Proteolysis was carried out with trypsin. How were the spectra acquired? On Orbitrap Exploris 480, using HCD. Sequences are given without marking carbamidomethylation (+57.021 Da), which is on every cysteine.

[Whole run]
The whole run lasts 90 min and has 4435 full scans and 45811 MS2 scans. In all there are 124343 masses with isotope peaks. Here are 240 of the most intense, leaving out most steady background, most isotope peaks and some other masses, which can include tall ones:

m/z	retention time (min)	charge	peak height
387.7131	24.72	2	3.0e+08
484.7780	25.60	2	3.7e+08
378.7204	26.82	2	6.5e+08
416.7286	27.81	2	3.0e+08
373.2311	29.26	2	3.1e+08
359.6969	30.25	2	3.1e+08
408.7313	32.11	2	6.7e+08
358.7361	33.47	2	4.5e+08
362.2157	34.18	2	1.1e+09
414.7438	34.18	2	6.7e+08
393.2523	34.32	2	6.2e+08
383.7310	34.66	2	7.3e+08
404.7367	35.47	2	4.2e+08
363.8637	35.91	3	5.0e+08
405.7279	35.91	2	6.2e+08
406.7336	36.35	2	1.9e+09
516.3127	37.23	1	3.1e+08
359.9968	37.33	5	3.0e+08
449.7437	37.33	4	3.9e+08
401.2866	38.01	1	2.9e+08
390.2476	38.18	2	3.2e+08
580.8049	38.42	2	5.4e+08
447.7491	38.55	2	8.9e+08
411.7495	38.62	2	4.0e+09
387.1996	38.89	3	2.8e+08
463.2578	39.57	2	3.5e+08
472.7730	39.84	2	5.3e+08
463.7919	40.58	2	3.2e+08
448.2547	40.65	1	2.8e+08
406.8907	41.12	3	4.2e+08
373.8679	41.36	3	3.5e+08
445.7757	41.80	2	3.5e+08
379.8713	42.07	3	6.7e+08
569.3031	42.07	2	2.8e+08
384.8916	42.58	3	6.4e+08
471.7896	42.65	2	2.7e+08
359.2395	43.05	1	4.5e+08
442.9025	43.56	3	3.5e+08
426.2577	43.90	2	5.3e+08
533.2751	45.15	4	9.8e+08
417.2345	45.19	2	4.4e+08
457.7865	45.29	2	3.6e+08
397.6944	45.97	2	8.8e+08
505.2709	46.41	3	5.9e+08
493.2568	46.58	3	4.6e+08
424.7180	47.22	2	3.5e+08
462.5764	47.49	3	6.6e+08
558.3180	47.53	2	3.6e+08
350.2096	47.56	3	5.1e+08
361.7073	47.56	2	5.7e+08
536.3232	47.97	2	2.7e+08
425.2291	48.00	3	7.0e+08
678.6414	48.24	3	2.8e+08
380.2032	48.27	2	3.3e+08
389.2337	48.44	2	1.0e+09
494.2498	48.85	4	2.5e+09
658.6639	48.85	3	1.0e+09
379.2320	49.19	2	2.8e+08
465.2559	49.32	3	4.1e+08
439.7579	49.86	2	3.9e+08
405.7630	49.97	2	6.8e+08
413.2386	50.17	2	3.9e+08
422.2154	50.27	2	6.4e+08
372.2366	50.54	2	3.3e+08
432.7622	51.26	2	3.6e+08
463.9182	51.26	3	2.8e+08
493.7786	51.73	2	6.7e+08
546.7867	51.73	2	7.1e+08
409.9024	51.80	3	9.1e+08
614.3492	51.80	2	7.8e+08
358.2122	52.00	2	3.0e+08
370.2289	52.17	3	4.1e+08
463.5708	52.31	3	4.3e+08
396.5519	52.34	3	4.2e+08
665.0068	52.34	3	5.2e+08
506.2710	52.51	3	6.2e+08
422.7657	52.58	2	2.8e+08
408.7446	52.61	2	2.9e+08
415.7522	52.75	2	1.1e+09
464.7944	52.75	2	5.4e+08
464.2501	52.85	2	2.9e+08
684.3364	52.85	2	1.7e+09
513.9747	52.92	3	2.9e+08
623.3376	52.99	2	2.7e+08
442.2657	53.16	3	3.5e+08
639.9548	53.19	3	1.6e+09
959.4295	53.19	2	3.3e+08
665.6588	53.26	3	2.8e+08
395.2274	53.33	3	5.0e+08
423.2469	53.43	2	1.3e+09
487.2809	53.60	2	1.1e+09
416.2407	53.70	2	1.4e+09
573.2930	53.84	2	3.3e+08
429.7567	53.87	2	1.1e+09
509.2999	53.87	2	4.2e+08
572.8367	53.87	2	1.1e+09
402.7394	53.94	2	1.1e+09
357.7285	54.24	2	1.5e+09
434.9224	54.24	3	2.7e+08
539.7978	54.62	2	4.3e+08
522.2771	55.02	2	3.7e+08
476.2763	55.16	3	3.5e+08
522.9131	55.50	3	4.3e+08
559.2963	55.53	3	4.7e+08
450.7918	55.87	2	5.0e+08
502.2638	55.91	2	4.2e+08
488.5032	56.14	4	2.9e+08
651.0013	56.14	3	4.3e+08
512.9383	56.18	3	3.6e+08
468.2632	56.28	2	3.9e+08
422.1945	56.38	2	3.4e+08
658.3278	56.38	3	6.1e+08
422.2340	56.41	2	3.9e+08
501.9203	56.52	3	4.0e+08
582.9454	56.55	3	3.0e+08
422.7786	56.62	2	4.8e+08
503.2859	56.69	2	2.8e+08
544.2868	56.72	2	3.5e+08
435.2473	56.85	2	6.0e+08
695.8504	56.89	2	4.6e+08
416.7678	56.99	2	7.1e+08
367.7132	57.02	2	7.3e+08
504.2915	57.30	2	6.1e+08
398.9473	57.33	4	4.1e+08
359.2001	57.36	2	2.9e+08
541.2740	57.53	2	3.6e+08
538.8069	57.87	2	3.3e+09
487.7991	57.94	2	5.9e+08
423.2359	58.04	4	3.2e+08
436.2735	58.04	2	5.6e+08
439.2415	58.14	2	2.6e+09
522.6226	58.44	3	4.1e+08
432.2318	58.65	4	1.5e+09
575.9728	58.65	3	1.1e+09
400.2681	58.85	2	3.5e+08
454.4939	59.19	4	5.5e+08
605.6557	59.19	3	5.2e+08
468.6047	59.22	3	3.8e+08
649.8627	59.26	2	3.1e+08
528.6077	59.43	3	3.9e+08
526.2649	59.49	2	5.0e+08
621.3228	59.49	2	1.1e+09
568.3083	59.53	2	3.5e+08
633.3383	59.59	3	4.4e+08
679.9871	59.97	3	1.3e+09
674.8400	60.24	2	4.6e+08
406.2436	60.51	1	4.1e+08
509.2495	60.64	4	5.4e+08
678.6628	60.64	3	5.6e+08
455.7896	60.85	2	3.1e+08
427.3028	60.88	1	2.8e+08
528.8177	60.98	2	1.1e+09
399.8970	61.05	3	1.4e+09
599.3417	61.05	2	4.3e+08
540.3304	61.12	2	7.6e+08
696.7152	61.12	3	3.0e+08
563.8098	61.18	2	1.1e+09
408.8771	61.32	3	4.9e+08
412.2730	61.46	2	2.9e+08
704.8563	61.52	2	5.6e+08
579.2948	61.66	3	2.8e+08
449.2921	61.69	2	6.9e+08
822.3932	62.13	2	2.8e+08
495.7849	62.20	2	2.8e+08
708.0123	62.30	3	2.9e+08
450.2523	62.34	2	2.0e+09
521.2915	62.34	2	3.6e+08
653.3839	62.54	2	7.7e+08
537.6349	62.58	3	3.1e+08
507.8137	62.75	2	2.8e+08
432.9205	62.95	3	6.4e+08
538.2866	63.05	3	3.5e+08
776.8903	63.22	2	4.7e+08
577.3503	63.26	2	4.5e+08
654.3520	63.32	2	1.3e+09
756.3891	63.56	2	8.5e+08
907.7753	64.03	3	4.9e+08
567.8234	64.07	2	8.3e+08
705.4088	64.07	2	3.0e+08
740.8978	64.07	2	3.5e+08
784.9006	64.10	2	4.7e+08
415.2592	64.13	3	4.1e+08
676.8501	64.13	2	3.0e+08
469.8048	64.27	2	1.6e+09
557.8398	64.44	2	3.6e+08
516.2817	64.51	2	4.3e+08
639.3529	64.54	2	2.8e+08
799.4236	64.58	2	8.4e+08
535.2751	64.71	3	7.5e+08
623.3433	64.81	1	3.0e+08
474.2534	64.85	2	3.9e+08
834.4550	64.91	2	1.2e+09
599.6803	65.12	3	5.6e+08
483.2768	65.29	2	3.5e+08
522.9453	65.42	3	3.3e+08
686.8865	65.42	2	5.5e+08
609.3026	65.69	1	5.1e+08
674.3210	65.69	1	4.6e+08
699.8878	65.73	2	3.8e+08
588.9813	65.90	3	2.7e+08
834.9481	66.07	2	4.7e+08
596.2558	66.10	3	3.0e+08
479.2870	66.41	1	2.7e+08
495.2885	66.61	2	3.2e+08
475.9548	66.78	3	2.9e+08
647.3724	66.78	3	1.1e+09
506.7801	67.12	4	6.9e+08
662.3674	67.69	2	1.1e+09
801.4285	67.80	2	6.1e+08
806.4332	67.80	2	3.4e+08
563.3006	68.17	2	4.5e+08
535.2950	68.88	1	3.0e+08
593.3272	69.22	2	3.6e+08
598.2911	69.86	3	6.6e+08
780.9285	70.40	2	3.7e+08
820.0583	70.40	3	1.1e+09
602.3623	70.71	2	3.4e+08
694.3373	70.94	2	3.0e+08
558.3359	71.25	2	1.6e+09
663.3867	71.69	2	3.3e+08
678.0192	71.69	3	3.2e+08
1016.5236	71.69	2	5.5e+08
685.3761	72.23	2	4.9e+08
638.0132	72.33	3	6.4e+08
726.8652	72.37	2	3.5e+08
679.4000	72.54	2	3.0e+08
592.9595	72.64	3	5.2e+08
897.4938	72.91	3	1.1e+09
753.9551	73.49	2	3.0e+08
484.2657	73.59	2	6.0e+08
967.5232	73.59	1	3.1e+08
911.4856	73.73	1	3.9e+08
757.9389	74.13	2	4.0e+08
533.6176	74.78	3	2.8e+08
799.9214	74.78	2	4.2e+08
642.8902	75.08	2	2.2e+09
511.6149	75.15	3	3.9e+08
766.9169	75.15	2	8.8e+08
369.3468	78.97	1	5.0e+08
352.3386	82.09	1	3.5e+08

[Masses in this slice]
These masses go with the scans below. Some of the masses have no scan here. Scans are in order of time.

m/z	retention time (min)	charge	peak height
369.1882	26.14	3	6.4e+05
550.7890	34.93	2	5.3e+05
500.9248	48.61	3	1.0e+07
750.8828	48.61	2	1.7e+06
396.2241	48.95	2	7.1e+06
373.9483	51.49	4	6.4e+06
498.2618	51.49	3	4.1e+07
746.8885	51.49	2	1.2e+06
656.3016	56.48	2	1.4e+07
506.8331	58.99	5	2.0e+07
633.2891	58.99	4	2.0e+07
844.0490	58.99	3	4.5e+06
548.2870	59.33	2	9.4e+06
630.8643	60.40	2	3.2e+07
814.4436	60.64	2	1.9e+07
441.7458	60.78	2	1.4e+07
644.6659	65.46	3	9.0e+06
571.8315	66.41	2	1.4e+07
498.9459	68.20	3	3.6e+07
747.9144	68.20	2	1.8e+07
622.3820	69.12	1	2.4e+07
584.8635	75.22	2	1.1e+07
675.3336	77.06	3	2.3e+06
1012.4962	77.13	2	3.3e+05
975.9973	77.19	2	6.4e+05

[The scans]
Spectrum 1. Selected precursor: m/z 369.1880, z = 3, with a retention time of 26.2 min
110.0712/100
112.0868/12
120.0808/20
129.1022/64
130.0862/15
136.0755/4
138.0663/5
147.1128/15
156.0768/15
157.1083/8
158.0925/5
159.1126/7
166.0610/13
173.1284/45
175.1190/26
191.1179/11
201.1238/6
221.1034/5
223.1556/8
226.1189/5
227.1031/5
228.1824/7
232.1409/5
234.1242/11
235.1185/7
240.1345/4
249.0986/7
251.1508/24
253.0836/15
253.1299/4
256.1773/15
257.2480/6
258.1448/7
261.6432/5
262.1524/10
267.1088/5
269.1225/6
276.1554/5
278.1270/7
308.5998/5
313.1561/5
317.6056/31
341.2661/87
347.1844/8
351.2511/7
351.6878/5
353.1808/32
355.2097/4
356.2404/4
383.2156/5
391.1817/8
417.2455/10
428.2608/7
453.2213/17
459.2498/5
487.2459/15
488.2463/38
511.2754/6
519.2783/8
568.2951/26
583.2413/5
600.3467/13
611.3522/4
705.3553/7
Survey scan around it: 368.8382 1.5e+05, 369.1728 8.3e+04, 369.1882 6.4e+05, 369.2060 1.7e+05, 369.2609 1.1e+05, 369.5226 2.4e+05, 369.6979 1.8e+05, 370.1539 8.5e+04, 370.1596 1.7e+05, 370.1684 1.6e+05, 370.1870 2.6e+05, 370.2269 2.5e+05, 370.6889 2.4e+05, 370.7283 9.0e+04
Top hit: SLAEHGQHAR
Confidence: confident
Marked peaks:
175.1190	y1 +R
383.2156	y3 +HA
511.2754	y4 +Q
568.2951	y5 +G
705.3553	y6 +H
353.1808	y6++
453.2213	y8++ +AE
201.1238	b2 +SL
157.1083	y1-H2O
158.0925	y1-NH3
173.1284	a2
110.0712	H immonium
112.0868	R-NH3 immonium

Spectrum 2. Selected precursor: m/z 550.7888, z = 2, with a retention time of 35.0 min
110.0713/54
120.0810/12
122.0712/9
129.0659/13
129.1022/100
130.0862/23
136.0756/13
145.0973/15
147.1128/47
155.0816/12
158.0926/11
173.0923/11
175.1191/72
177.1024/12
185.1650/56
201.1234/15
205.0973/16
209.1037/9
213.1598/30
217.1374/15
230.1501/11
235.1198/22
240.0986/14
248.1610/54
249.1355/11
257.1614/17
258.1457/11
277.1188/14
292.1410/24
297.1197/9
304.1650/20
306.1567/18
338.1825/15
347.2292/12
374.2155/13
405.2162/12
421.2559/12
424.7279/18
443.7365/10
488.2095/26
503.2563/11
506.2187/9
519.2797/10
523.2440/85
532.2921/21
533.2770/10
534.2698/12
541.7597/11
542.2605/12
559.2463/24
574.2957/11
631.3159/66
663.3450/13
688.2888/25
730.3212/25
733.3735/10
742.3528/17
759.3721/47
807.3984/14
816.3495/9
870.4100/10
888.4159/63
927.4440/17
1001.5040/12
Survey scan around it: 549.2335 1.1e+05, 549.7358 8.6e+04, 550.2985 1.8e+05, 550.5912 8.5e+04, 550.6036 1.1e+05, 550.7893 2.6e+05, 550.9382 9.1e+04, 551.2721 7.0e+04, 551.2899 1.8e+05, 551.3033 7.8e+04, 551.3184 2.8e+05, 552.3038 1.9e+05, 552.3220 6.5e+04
Top hit: VLEQGAEQAR
Confidence: confident
Marked peaks:
175.1191	y1 +R
374.2155	y3 +QA
503.2563	y4 +E
574.2957	y5 +A
631.3159	y6 +G
759.3721	y7 +Q
888.4159	y8 +E
1001.5040	y9 +L
213.1598	b2 +VL
158.0926	y1-NH3
742.3528	y7-NH3
870.4100	y8-H2O
185.1650	a2
Another precursor seems to contribute: SREDAEQTSQEIEK (3+), giving y1 147.1128, b4 488.2095, b5 559.2463, b6 688.2888, y6 733.3735, b7 816.3495

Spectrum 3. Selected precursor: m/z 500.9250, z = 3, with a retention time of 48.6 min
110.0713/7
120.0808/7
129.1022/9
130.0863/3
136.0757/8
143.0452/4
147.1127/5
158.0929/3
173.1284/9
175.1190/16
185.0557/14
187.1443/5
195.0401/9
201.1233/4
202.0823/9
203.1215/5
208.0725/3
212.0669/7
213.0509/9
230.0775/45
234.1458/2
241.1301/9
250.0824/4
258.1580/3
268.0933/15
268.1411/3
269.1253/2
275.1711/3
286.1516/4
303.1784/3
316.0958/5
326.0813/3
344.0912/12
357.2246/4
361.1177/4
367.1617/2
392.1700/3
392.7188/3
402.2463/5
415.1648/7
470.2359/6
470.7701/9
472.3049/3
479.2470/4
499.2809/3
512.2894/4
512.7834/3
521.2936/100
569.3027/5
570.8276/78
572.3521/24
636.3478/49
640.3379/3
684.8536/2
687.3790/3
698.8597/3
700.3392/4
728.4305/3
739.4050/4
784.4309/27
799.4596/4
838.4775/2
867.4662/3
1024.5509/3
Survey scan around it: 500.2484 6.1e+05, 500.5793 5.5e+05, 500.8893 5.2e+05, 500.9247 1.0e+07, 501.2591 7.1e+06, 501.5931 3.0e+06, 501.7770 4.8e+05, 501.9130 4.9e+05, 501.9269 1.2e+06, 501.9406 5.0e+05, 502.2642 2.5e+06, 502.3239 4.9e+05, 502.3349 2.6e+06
Top hit: DNMVTRPDGLVQR
Confidence: confident
Marked peaks:
175.1190	y1 +R
303.1784	y2 +Q
402.2463	y3 +V
572.3521	y5 +GL
687.3790	y6 +D
784.4309	y7 +P
392.7188	y7++
470.7701	y8++ +R
521.2936	y9++ +T
570.8276	y10++ +V
636.3478	y11++ +M
230.0775	b2 +DN
361.1177	b3 +M
158.0929	y1-NH3
286.1516	y2-NH3
1024.5509	y9-NH3
512.2894	y9-H2O++
512.7834	y9-NH3++
684.8536	y12-NH3++
212.0669	b2-H2O
213.0509	b2-NH3
344.0912	b3-NH3
202.0823	a2
173.1284	int VT-CO
201.1233	int VT
258.1580	int TR
357.2246	int VTR
470.2359	int TRPD

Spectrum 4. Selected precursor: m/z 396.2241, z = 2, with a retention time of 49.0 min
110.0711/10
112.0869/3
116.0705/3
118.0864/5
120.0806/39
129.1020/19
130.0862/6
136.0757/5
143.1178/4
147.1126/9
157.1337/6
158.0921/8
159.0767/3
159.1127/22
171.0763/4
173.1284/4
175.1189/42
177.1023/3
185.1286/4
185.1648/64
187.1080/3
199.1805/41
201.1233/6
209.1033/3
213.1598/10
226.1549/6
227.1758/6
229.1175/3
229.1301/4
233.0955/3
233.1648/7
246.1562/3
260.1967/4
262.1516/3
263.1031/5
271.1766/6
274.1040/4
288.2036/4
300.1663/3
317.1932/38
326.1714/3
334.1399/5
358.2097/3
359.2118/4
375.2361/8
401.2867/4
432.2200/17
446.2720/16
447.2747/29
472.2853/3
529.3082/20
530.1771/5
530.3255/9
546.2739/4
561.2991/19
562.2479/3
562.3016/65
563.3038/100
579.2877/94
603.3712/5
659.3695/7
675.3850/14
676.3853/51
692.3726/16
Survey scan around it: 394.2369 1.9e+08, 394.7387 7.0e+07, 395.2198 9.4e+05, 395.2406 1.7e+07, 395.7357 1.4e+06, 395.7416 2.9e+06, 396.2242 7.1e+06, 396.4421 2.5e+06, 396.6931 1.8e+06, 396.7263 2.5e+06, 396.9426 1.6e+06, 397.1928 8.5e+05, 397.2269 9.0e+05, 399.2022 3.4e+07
Top hit: VIFDAAR
Confidence: confident
Marked peaks:
175.1189	y1 +R
246.1562	y2 +A
317.1932	y3 +A
432.2200	y4 +D
579.2877	y5 +F
692.3726	y6 +I
213.1598	b2 +VI
158.0921	y1-NH3
229.1301	y2-NH3
300.1663	y3-NH3
185.1648	a2
334.1399	int FDA
112.0869	R-NH3 immonium
120.0806	F immonium

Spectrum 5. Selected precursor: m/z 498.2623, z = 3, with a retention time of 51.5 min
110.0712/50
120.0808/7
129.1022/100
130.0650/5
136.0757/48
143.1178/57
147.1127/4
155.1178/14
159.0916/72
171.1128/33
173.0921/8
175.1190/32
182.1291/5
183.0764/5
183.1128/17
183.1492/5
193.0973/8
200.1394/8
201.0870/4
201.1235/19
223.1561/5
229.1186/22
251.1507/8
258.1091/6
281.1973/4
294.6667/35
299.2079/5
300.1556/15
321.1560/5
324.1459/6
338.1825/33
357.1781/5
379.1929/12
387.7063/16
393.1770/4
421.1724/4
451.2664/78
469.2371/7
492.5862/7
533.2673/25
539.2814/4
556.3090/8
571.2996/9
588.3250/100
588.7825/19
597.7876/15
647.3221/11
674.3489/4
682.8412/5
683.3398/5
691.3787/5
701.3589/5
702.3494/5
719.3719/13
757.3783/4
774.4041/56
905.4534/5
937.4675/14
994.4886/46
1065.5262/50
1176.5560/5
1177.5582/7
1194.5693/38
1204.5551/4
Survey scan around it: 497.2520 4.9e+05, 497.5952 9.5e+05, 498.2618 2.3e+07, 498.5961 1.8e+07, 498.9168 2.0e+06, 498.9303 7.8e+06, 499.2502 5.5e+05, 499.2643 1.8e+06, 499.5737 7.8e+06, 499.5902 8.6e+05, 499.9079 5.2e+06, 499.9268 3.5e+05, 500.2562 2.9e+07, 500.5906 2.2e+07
Top hit: KAVEAGYWHLYR
Confidence: confident
Marked peaks:
175.1190	y1 +R
338.1825	y2 +Y
451.2664	y3 +L
588.3250	y4 +H
294.6667	y4++
774.4041	y5 +W
387.7063	y5++
937.4675	y6 +Y
469.2371	y6++
994.4886	y7 +G
1065.5262	y8 +A
533.2673	y8++
1194.5693	y9 +E
597.7876	y9++
647.3221	y10++ +V
682.8412	y11++ +A
200.1394	b2 +KA
299.2079	b3 +V
556.3090	b6 +EAG
719.3719	b7 +Y
905.4534	b8 +W
321.1560	y2-NH3
571.2996	y4-NH3
757.3783	y5-NH3
379.1929	y5-NH3++
1176.5560	y9-H2O
588.7825	y9-H2O++
182.1291	b2-H2O
183.1128	b2-NH3
281.1973	b3-H2O
539.2814	b6-NH3
701.3589	b7-H2O
702.3494	b7-NH3
691.3787	a7
492.5862	p-NH3+++
143.1178	int AV-CO
171.1128	int AV
173.0921	int EA-CO
183.0764	int EA-H2O
201.0870	int EA
201.1235	int VE-CO
223.1561	int HL-CO
229.1186	int VE
251.1507	int HL
258.1091	int EAG
300.1556	int AVE
324.1459	int WH
357.1781	int VEAG
421.1724	int EAGY
110.0712	H immonium
136.0757	Y immonium
159.0916	W immonium
683.3398	y11++ isotope
1177.5582	y9-H2O isotope

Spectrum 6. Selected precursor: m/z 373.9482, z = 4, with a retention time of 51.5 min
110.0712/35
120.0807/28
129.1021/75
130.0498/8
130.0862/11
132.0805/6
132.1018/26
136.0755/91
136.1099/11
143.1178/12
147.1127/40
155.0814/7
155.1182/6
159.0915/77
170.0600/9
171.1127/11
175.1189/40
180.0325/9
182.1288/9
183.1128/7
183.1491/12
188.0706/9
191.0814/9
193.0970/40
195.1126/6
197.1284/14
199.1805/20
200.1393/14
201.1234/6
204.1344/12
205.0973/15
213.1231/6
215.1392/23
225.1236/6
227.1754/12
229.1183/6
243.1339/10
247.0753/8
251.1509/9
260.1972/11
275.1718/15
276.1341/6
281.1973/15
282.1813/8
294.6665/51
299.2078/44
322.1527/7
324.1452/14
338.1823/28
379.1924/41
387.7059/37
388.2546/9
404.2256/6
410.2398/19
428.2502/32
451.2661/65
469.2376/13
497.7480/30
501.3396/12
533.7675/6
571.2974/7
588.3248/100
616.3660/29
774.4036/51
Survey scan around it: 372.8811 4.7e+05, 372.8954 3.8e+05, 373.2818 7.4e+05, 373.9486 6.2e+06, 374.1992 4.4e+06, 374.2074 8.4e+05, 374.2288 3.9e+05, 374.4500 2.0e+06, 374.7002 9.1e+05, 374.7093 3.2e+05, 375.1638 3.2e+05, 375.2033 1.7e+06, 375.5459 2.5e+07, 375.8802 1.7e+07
The same neutral mass as scan 5, at another charge and at about the same time. The peaks in common include that scan's y1, y2, y3, y4, y4++, y5, y5++ and y6++.
Top hit: KAVEAGYWHLYR
Confidence: confident
Marked peaks:
175.1189	y1 +R
338.1823	y2 +Y
451.2661	y3 +L
588.3248	y4 +H
294.6665	y4++
774.4036	y5 +W
387.7059	y5++
469.2376	y6++ +Y
497.7480	y7++ +G
200.1393	b2 +KA
299.2078	b3 +V
428.2502	b4 +E
571.2974	y4-NH3
379.1924	y5-NH3++
182.1288	b2-H2O
183.1128	b2-NH3
281.1973	b3-H2O
282.1813	b3-NH3
410.2398	b4-H2O
143.1178	int AV-CO
171.1127	int AV
201.1234	int VE-CO
229.1183	int VE
251.1509	int HL
324.1452	int WH
110.0712	H immonium
136.0755	Y immonium
159.0915	W immonium

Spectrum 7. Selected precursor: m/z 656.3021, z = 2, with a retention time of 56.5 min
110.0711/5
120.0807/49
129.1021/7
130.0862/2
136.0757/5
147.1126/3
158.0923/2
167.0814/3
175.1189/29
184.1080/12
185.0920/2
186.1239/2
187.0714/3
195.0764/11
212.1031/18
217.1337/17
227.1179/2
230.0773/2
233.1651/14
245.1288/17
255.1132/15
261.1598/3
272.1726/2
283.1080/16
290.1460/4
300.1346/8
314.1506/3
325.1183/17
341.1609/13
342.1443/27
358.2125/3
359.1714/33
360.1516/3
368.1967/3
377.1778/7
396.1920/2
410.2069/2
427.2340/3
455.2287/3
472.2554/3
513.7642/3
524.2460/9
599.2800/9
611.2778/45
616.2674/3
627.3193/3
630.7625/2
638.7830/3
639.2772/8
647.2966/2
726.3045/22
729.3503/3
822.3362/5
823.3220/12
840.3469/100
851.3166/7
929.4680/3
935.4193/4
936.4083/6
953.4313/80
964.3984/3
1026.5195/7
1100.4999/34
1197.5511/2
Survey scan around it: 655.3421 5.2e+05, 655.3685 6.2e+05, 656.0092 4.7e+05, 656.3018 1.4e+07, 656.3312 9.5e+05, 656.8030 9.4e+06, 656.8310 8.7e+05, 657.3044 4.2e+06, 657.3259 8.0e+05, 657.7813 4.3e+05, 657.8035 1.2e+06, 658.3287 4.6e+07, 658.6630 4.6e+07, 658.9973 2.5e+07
Top hit: NPFINDSFSDR
Confidence: confident
Marked peaks:
175.1189	y1 +R
290.1460	y2 +D
377.1778	y3 +S
524.2460	y4 +F
611.2778	y5 +S
726.3045	y6 +D
840.3469	y7 +N
953.4313	y8 +I
1100.4999	y9 +F
1197.5511	y10 +P
599.2800	y10++
212.1031	b2 +NP
359.1714	b3 +F
472.2554	b4 +I
935.4193	b8
158.0923	y1-NH3
360.1516	y3-NH3
822.3362	y7-H2O
823.3220	y7-NH3
936.4083	y8-NH3
195.0764	b2-NH3
341.1609	b3-H2O
342.1443	b3-NH3
455.2287	b4-NH3
184.1080	a2
647.2966	p-H2O++
217.1337	int PF-CO
230.0773	int ND
233.1651	int FI-CO
245.1288	int PF
261.1598	int FI
358.2125	int PFI
120.0807	F immonium

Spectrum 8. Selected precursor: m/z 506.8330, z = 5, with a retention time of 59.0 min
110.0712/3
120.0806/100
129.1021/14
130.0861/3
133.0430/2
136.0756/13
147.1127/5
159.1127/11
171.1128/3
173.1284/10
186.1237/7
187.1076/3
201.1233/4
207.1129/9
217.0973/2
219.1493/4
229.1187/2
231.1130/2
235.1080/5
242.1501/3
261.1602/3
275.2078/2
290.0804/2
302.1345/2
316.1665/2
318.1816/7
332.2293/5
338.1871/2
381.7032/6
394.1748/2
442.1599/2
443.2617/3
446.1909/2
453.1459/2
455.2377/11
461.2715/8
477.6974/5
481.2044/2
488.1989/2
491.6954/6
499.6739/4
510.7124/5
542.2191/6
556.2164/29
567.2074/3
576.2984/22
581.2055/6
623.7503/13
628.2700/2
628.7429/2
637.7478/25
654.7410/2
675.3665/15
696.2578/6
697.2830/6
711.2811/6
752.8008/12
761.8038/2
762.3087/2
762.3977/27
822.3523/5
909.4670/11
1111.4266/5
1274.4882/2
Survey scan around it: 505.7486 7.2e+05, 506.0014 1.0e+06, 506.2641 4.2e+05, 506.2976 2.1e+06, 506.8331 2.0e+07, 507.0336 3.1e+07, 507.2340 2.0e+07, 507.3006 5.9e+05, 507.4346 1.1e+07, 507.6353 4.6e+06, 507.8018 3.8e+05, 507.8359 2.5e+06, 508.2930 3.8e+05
Top hit: IDDHFGHCEYFTVFSVDEGKK
Confidence: confident
Marked peaks:
147.1127	y1 +K
275.2078	y2 +K
332.2293	y3 +G
461.2715	y4 +E
576.2984	y5 +D
675.3665	y6 +V
338.1871	y6++
762.3977	y7 +S
381.7032	y7++
909.4670	y8 +F
455.2377	y8++
229.1187	b2 +ID
481.2044	b4 +DH
628.2700	b5 +F
822.3523	b7 +GH
491.6954	b8++ +C
1111.4266	b9 +E
556.2164	b9++
1274.4882	b10 +Y
637.7478	b10++
711.2811	b11++ +F
761.8038	b12++ +T
129.1021	y1-H2O
130.0861	y1-NH3
443.2617	y4-H2O
628.7429	b10-H2O++
752.8008	b12-H2O++
201.1233	a2
159.1127	int SV-CO
186.1237	int GK
187.1076	int SV
207.1129	int FS-CO
217.0973	int FS-H2O
235.1080	int FS
290.0804	int CE
302.1345	int SVD
453.1459	int CEY
110.0712	H immonium
120.0806	F immonium
133.0430	C(cam) immonium
136.0756	Y immonium
762.3087	b12++ isotope

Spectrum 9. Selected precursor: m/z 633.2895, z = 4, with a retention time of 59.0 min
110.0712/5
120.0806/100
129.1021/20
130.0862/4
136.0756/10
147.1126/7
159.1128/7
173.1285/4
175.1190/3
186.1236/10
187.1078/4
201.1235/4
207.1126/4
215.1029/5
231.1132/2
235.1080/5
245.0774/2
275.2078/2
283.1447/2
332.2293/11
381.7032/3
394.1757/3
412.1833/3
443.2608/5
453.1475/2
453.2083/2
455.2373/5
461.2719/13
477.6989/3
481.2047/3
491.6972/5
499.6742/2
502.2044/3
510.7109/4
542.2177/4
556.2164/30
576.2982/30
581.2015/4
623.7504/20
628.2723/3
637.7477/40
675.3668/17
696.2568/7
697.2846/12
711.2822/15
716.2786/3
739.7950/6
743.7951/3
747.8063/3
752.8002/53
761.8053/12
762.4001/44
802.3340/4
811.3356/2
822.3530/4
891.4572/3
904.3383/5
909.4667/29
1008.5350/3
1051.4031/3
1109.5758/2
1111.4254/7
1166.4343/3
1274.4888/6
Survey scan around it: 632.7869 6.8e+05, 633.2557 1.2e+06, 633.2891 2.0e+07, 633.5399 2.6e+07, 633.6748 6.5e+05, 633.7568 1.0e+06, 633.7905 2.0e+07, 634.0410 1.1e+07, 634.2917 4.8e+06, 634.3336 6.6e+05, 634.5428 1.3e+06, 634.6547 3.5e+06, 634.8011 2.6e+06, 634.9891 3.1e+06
Same neutral mass as scan 8, in a different charge state and at about the same time. Shared peaks include scan 8's y3, y4, y5, y6, y7, y7++, y8 and y8++.
Top hit: IDDHFGHCEYFTVFSVDEGKK
Confidence: confident
Marked peaks:
147.1126	y1 +K
275.2078	y2 +K
332.2293	y3 +G
461.2719	y4 +E
576.2982	y5 +D
675.3668	y6 +V
762.4001	y7 +S
381.7032	y7++
909.4667	y8 +F
455.2373	y8++
1008.5350	y9 +V
1109.5758	y10 +T
481.2047	b4
628.2723	b5 +F
822.3530	b7 +GH
491.6972	b8++ +C
1111.4254	b9 +E
556.2164	b9++
1274.4888	b10 +Y
637.7477	b10++
711.2822	b11++ +F
761.8053	b12++ +T
811.3356	b13++ +V
129.1021	y1-H2O
130.0862	y1-NH3
443.2608	y4-H2O
891.4572	y8-H2O
752.8002	b12-H2O++
802.3340	b13-H2O++
201.1235	a2
453.2083	a4
159.1128	int SV-CO
186.1236	int GK
187.1078	int SV
207.1126	int FS-CO
215.1029	int VD
235.1080	int FS
245.0774	int DE
394.1757	int YFT-H2O
412.1833	int YFT
110.0712	H immonium
120.0806	F immonium
136.0756	Y immonium

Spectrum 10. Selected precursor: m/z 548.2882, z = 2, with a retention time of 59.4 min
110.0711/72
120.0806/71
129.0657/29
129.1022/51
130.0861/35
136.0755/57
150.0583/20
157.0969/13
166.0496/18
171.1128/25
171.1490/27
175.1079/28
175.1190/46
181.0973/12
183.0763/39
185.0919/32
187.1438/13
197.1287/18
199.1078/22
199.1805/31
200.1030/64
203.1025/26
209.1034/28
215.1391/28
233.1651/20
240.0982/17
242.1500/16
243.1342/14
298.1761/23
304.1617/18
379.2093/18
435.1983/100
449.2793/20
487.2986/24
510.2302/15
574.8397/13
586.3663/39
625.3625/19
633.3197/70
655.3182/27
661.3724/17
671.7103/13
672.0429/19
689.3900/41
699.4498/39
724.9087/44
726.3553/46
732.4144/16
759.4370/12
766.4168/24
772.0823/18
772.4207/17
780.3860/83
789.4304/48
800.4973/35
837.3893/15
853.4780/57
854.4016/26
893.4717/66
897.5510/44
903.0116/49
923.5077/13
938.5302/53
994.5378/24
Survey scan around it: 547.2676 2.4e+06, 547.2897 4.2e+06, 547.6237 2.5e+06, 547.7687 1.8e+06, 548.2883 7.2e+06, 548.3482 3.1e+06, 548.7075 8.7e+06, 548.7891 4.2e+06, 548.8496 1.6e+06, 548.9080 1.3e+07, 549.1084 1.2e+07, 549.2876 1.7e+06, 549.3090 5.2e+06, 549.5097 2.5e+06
Top hit: TTLFSLEER
Confidence: confident
Marked peaks:
175.1190	y1 +R
304.1617	y2 +E
633.3197	y5 +SLE
780.3860	y6 +F
893.4717	y7 +L
203.1025	b2 +TT
185.0919	b2-H2O
298.1761	b3-H2O
175.1079	a2
120.0806	F immonium

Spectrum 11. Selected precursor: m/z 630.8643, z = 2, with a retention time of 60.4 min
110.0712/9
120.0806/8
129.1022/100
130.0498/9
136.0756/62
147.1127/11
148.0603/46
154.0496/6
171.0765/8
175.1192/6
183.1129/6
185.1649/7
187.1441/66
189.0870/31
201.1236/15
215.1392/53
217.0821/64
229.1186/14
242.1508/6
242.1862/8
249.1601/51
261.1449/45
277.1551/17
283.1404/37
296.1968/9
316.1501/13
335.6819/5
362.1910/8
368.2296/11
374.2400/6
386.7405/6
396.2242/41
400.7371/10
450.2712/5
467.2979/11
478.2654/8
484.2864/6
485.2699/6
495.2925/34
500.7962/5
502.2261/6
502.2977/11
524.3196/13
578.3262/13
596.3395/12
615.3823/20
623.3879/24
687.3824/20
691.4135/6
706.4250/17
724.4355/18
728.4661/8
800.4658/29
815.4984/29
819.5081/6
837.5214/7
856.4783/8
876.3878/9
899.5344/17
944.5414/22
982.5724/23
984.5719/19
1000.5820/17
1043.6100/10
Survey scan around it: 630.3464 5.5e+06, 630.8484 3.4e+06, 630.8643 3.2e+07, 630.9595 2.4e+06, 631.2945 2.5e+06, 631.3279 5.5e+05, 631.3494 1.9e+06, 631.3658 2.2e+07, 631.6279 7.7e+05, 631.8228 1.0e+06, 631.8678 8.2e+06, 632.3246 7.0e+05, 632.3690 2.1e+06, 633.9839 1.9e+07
Top hit: YLKPGQLVTLE
Confidence: confident
Marked peaks:
148.0603	y1 +E
261.1449	y2 +L
362.1910	y3 +T
856.4783	y8
984.5719	y9 +K
277.1551	b2 +YL
502.2977	b4 +KP
687.3824	b6 +GQ
800.4658	b7 +L
400.7371	b7++
899.5344	b8 +V
450.2712	b8++
1000.5820	b9 +T
500.7962	b9++
130.0498	y1-H2O
484.2864	b4-H2O
335.6819	b6-NH3++
982.5724	b9-H2O
249.1601	a2
283.1404	int PGQ
396.2242	int PGQL
495.2925	int PGQLV
596.3395	int PGQLVT
136.0756	Y immonium

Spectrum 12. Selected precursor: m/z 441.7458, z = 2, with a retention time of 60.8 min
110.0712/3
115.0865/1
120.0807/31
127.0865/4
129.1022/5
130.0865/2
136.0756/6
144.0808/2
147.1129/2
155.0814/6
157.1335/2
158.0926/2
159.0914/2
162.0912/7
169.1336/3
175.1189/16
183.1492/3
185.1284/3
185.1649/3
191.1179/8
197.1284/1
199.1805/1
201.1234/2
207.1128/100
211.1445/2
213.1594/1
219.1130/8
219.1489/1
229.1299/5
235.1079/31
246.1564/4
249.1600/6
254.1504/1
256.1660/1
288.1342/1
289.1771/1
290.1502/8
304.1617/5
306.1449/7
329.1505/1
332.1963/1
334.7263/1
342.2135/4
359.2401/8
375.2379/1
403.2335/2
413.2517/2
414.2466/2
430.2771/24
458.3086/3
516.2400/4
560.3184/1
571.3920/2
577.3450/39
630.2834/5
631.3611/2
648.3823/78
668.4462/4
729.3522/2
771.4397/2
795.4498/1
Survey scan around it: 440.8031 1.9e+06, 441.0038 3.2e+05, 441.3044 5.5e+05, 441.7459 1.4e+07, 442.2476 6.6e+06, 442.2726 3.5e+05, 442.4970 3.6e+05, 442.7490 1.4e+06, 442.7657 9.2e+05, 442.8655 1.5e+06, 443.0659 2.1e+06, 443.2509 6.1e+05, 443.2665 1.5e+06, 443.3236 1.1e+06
Top hit: SFAFALAR
Confidence: confident
Marked peaks:
175.1189	y1 +R
246.1564	y2 +A
359.2401	y3 +L
430.2771	y4 +A
577.3450	y5 +F
289.1771	y5++
648.3823	y6 +A
795.4498	y7 +F
235.1079	b2 +SF
306.1449	b3 +A
158.0926	y1-NH3
229.1299	y2-NH3
342.2135	y3-NH3
413.2517	y4-NH3
560.3184	y5-NH3
631.3611	y6-NH3
288.1342	b3-H2O
207.1128	a2
157.1335	int AL-CO
185.1284	int AL
191.1179	int FA-CO
219.1130	int FA
256.1660	int ALA
290.1502	int AFA
332.1963	int FAL
403.2335	int AFAL
120.0807	F immonium

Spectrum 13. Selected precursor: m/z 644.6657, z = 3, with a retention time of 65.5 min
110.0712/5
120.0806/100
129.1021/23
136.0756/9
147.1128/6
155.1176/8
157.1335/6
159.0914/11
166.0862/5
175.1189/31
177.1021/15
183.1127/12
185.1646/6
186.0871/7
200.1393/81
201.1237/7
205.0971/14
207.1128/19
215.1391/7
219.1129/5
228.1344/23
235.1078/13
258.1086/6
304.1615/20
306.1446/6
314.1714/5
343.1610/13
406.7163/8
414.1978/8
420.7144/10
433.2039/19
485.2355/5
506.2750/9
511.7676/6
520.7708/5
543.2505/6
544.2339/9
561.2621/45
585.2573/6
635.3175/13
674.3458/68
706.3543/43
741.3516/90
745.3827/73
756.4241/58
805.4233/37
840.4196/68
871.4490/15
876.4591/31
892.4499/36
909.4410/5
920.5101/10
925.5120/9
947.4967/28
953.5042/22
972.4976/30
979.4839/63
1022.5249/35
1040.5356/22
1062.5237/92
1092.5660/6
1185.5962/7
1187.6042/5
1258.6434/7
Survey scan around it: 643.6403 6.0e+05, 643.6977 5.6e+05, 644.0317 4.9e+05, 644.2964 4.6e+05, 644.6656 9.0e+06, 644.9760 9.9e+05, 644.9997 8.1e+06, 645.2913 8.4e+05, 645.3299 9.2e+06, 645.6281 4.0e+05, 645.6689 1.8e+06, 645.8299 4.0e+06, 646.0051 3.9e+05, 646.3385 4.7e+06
Top hit: GVDRPTDVLSFALQEER
Confidence: confident
Marked peaks:
175.1189	y1 +R
304.1615	y2 +E
433.2039	y3 +E
561.2621	y4 +Q
674.3458	y5 +L
745.3827	y6 +A
892.4499	y7 +F
979.4839	y8 +S
1092.5660	y9 +L
741.3516	b7
840.4196	b8 +V
420.7144	b8++
953.5042	b9 +L
1040.5356	b10 +S
520.7708	b10++
1187.6042	b11 +F
1258.6434	b12 +A
543.2505	y4-H2O
544.2339	y4-NH3
1022.5249	b10-H2O
511.7676	b10-H2O++
129.1021	a2
925.5120	a9
183.1127	int LS-H2O
201.1237	int LS
207.1128	int SF-CO
219.1129	int FA
235.1078	int SF
258.1086	int QE
306.1446	int SFA
120.0806	F immonium

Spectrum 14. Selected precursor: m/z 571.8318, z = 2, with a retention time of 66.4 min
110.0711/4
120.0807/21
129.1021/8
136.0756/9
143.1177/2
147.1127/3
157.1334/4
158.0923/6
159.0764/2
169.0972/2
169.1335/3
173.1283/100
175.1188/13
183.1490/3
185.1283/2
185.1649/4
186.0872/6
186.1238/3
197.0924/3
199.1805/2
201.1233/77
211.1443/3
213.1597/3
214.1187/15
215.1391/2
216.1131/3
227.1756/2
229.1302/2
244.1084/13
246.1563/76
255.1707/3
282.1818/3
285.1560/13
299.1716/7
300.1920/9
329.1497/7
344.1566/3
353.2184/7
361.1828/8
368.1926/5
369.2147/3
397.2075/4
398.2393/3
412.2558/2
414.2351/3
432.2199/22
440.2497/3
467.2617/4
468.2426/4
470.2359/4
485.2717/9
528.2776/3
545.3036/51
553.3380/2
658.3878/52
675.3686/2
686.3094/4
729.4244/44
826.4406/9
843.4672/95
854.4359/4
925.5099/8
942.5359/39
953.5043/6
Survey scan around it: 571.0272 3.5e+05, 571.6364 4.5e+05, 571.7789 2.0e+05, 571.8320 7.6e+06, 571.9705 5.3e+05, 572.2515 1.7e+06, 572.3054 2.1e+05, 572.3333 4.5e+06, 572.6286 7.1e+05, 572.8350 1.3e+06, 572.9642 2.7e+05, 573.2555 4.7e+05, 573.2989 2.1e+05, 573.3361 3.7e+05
Top hit: SLVNALLADAR
Confidence: confident
Marked peaks:
175.1188	y1 +R
246.1563	y2 +A
361.1828	y3 +D
432.2199	y4 +A
545.3036	y5 +L
658.3878	y6 +L
729.4244	y7 +A
843.4672	y8 +N
942.5359	y9 +V
201.1233	b2 +SL
300.1920	b3 +V
414.2351	b4 +N
485.2717	b5 +A
158.0923	y1-NH3
229.1302	y2-NH3
344.1566	y3-NH3
528.2776	y5-NH3
826.4406	y8-NH3
925.5099	y9-NH3
282.1818	b3-H2O
397.2075	b4-NH3
467.2617	b5-H2O
468.2426	b5-NH3
173.1283	a2
157.1334	int AL-CO
185.1283	int AL
185.1649	int LV-CO
186.0872	int NA
186.1238	int VN-CO
199.1805	int LL-CO
213.1597	int LV
214.1187	int VN
227.1756	int LL
285.1560	int VNA
299.1716	int NAL
398.2393	int LVNA
412.2558	int NALL

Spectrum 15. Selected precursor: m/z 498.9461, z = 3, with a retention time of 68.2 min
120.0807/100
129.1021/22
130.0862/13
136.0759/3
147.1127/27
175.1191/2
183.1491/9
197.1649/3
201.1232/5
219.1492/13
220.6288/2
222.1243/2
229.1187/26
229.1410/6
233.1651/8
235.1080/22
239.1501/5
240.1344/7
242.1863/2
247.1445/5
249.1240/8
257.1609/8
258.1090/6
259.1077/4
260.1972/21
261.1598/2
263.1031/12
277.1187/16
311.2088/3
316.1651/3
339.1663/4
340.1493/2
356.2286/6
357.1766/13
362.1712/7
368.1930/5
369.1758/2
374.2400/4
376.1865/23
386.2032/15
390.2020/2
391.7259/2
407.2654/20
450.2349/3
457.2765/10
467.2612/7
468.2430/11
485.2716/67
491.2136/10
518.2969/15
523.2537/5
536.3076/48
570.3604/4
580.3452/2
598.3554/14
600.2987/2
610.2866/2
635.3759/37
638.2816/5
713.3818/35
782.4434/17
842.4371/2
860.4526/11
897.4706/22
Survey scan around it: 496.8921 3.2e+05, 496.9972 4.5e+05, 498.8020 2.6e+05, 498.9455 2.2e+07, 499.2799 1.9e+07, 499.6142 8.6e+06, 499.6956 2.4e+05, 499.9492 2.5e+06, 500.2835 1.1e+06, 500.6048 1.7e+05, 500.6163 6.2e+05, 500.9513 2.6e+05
Top hit: KQEVIDFVEFIK
Confidence: confident
Marked peaks:
147.1127	y1 +K
260.1972	y2 +I
407.2654	y3 +F
536.3076	y4 +E
635.3759	y5 +V
782.4434	y6 +F
391.7259	y6++
897.4706	y7 +D
257.1609	b2 +KQ
386.2032	b3 +E
485.2716	b4 +V
598.3554	b5 +I
713.3818	b6 +D
860.4526	b7 +F
129.1021	y1-H2O
130.0862	y1-NH3
242.1863	y2-H2O
518.2969	y4-H2O
239.1501	b2-H2O
240.1344	b2-NH3
120.0807	b2-H2O++
368.1930	b3-H2O
369.1758	b3-NH3
467.2612	b4-H2O
468.2430	b4-NH3
580.3452	b5-H2O
842.4371	b7-H2O
457.2765	a4
570.3604	a5
201.1232	int EV-CO
219.1492	int FV-CO
229.1187	int EV
233.1651	int FI-CO
235.1080	int DF-CO
247.1445	int FV
249.1240	int EF-CO
258.1090	int QE
259.1077	int EF-H2O
261.1598	int FI
263.1031	int DF
277.1187	int EF
339.1663	int QEV-H2O
357.1766	int QEV
362.1712	int DFV
376.1865	int IDF
390.2020	int EFI
491.2136	int DFVE
523.2537	int FVEF

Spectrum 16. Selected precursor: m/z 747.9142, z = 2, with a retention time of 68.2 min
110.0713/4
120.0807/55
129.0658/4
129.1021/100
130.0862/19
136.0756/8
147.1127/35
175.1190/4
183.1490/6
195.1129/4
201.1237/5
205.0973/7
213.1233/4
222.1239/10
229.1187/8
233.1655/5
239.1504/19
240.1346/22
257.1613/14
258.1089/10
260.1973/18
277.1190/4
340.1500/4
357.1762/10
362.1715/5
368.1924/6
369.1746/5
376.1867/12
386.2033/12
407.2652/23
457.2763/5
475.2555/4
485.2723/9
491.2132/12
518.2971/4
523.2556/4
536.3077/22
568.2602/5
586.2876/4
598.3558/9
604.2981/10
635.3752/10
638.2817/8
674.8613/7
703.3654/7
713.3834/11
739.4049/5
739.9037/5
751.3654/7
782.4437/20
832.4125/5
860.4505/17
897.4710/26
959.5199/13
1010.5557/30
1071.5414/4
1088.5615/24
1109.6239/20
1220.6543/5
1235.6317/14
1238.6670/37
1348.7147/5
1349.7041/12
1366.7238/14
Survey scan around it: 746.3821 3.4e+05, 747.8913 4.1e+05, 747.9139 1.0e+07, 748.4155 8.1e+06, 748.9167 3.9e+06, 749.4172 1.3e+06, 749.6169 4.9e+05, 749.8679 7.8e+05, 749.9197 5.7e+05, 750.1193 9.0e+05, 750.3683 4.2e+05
The same neutral mass as scan 15, in a different charge state and at about the same time. The peaks in common include scan 15's b7, y1, y2, y3, y4, y5, y6 and y7.
Top hit: KQEVIDFVEFIK
Confidence: confident
Marked peaks:
147.1127	y1 +K
260.1973	y2 +I
407.2652	y3 +F
536.3077	y4 +E
635.3752	y5 +V
782.4437	y6 +F
897.4710	y7 +D
1010.5557	y8 +I
1109.6239	y9 +V
1238.6670	y10 +E
1366.7238	y11 +Q
257.1613	b2 +KQ
386.2033	b3 +E
485.2723	b4 +V
598.3558	b5 +I
713.3834	b6 +D
860.4505	b7 +F
959.5199	b8 +V
1088.5615	b9 +E
1235.6317	b10 +F
1348.7147	b11 +I
674.8613	b11++
129.1021	y1-H2O
130.0862	y1-NH3
518.2971	y4-H2O
1220.6543	y10-H2O
1349.7041	y11-NH3
239.1504	b2-H2O
240.1346	b2-NH3
368.1924	b3-H2O
369.1746	b3-NH3
1071.5414	b9-NH3
457.2763	a4
739.4049	p-NH3++
201.1237	int EV-CO
229.1187	int EV
258.1089	int QE
277.1190	int EF
357.1762	int QEV
362.1715	int DFV
376.1867	int IDF
475.2555	int VIDF
491.2132	int DFVE
523.2556	int FVEF
120.0807	F immonium
739.9037	p-NH3++ isotope

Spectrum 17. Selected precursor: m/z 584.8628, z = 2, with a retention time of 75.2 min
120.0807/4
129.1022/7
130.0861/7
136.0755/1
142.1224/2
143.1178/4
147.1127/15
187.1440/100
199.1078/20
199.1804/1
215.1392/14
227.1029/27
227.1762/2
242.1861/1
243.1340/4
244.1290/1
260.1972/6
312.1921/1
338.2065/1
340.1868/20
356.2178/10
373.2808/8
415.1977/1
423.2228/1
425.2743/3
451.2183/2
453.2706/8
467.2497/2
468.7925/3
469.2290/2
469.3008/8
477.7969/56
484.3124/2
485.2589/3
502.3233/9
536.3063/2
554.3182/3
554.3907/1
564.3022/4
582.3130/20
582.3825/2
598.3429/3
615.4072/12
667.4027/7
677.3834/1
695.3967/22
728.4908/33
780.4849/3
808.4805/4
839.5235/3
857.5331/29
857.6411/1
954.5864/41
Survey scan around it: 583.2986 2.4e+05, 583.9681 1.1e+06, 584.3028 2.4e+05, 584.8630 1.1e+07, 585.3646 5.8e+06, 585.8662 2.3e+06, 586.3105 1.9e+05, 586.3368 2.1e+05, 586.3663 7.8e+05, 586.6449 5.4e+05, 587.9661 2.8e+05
Top hit: TLPELLELLK
Confidence: confident
Marked peaks:
147.1127	y1 +K
260.1972	y2 +L
373.2808	y3 +L
502.3233	y4 +E
615.4072	y5 +L
728.4908	y6 +L
857.5331	y7 +E
954.5864	y8 +P
477.7969	y8++
215.1392	b2 +TL
312.1921	b3 +P
554.3182	b5 +EL
667.4027	b6 +L
129.1022	y1-H2O
130.0861	y1-NH3
242.1861	y2-H2O
484.3124	y4-H2O
839.5235	y7-H2O
468.7925	y8-H2O++
423.2228	b4-H2O
536.3063	b5-H2O
187.1440	a2
199.1078	int PE-CO
199.1804	int LL-CO
227.1029	int PE
227.1762	int LL
243.1340	int EL
338.2065	int ELL-H2O
340.1868	int LPE
356.2178	int ELL
453.2706	int LPEL
469.3008	int LLEL
485.2589	int ELLE
582.3130	int PELLE
695.3967	int PELLEL

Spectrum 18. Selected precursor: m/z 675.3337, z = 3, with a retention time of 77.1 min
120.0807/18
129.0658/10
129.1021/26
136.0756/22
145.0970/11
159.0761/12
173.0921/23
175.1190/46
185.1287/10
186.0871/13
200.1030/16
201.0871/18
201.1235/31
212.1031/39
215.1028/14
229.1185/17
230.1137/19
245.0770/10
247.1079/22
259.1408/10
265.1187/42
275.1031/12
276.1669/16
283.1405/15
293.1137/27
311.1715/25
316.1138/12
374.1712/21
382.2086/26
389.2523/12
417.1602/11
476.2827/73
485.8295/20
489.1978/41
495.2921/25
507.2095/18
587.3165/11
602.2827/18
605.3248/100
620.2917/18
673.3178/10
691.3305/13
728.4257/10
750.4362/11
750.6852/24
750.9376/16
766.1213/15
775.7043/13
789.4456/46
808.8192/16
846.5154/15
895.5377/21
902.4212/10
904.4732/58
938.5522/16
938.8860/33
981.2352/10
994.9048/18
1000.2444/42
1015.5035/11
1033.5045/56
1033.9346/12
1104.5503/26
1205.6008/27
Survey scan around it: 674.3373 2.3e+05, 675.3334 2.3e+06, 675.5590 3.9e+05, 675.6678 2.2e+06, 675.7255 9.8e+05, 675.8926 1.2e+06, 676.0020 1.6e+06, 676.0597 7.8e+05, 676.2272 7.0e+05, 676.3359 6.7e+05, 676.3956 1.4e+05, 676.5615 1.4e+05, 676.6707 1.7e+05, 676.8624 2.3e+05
Top hit: EYVDIAQTAEDLAESLTR
Confidence: confident
Marked peaks:
175.1190	y1 +R
276.1669	y2 +T
389.2523	y3 +L
476.2827	y4 +S
605.3248	y5 +E
789.4456	y7 +LA
904.4732	y8 +D
1104.5503	y10 +AE
1205.6008	y11 +T
293.1137	b2 +EY
507.2095	b4 +VD
620.2917	b5 +I
691.3305	b6 +A
259.1408	y2-NH3
587.3165	y5-H2O
1015.5035	y9-H2O
275.1031	b2-H2O
374.1712	b3-H2O
489.1978	b4-H2O
602.2827	b5-H2O
673.3178	b6-H2O
902.4212	b8-H2O
265.1187	a2
145.0970	int TA-CO
173.0921	int TA
185.1287	int IA
200.1030	int AQ
201.0871	int AE
201.1235	int SL
212.1031	int QT-H2O
215.1028	int VD
229.1185	int DI
230.1137	int QT
245.0770	int ED
316.1138	int AED
417.1602	int TAED
136.0756	Y immonium

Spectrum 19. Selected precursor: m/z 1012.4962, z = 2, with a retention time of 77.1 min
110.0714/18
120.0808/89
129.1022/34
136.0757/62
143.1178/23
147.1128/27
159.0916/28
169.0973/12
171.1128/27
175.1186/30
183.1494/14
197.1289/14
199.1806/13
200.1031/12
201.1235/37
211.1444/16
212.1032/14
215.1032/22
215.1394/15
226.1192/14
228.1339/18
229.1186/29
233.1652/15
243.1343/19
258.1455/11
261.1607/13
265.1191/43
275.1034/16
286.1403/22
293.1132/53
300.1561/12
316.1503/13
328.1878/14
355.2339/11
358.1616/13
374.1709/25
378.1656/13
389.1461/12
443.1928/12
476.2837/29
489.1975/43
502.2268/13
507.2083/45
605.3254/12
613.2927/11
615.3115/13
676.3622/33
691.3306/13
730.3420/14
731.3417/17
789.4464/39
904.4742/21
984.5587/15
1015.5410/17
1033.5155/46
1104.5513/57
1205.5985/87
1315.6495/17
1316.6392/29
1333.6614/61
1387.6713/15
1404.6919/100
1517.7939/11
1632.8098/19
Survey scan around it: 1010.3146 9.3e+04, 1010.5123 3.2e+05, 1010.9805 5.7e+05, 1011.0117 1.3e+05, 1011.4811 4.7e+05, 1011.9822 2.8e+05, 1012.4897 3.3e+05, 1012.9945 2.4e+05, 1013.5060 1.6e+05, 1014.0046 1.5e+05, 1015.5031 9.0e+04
Same neutral mass as scan 18, at another charge and at about the same time. The peaks in common include that scan's b6, y1, y4, y5, y7, y8, y10 and y11.
Top hit: EYVDIAQTAEDLAESLTR
Confidence: confident
Marked peaks:
175.1186	y1 +R
476.2837	y4 +SLT
605.3254	y5 +E
676.3622	y6 +A
789.4464	y7 +L
904.4742	y8 +D
1033.5155	y9 +E
1104.5513	y10 +A
1205.5985	y11 +T
1333.6614	y12 +Q
1404.6919	y13 +A
1517.7939	y14 +I
1632.8098	y15 +D
293.1132	b2 +EY
507.2083	b4 +VD
691.3306	b6 +IA
1315.6495	y12-H2O
1316.6392	y12-NH3
1387.6713	y13-NH3
275.1034	b2-H2O
374.1709	b3-H2O
489.1975	b4-H2O
265.1191	a2
197.1289	int LT-H2O
200.1031	int AQ
201.1235	int SL
215.1032	int VD
215.1394	int LT
229.1186	int DI
300.1561	int DIA
328.1878	int VDI
358.1616	int EDL
378.1656	int YVD
136.0757	Y immonium

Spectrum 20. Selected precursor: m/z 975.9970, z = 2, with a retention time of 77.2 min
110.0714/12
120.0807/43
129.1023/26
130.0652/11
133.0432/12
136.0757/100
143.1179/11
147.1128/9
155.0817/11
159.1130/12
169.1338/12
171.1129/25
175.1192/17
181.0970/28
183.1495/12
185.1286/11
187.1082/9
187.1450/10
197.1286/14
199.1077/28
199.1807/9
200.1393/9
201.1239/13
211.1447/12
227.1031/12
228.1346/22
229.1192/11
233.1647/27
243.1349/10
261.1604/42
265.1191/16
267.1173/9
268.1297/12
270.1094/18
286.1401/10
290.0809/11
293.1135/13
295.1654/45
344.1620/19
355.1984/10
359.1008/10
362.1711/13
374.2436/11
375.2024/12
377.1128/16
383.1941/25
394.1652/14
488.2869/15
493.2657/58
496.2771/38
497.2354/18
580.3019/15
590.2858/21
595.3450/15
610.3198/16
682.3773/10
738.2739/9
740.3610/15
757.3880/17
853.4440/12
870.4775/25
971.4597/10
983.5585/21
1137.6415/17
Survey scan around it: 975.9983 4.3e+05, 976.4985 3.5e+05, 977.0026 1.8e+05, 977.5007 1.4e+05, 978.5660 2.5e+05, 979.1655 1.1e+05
Top hit: IFINPGDIIVCESPTYL
Confidence: confident
Marked peaks:
295.1654	y2 +YL
493.2657	y4 +PT
580.3019	y5 +S
261.1604	b2 +IF
374.2436	b3 +I
488.2869	b4 +N
757.3880	b7 +PGD
870.4775	b8 +I
983.5585	b9 +I
740.3610	b7-NH3
853.4440	b8-NH3
233.1647	a2
270.1094	int PGD
286.1401	int GDI
344.1620	int PTY-H2O
359.1008	int CES-H2O
362.1711	int PTY
375.2024	int FIN
377.1128	int CES
383.1941	int PGDI
496.2771	int PGDII
595.3450	int PGDIIV
120.0807	F immonium
133.0432	C(cam) immonium
136.0757	Y immonium

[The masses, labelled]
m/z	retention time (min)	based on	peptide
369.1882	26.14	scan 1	SLAEHGQHAR
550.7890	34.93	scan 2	VLEQGAEQAR
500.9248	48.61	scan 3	DNMVTRPDGLVQR
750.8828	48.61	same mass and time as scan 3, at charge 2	DNMVTRPDGLVQR
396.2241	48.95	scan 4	VIFDAAR
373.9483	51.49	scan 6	KAVEAGYWHLYR
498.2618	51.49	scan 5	KAVEAGYWHLYR
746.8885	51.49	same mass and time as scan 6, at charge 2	KAVEAGYWHLYR
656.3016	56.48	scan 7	NPFINDSFSDR
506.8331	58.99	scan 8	IDDHFGHCEYFTVFSVDEGKK
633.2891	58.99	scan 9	IDDHFGHCEYFTVFSVDEGKK
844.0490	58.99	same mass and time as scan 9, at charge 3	IDDHFGHCEYFTVFSVDEGKK
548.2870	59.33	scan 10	TTLFSLEER
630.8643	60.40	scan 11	YLKPGQLVTLE
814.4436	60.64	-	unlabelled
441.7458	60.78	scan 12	SFAFALAR
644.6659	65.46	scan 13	GVDRPTDVLSFALQEER
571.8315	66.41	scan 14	SLVNALLADAR
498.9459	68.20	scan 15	KQEVIDFVEFIK
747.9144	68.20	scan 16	KQEVIDFVEFIK
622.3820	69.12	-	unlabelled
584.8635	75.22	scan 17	TLPELLELLK
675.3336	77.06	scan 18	EYVDIAQTAEDLAESLTR
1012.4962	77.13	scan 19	EYVDIAQTAEDLAESLTR
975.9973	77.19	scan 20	IFINPGDIIVCESPTYL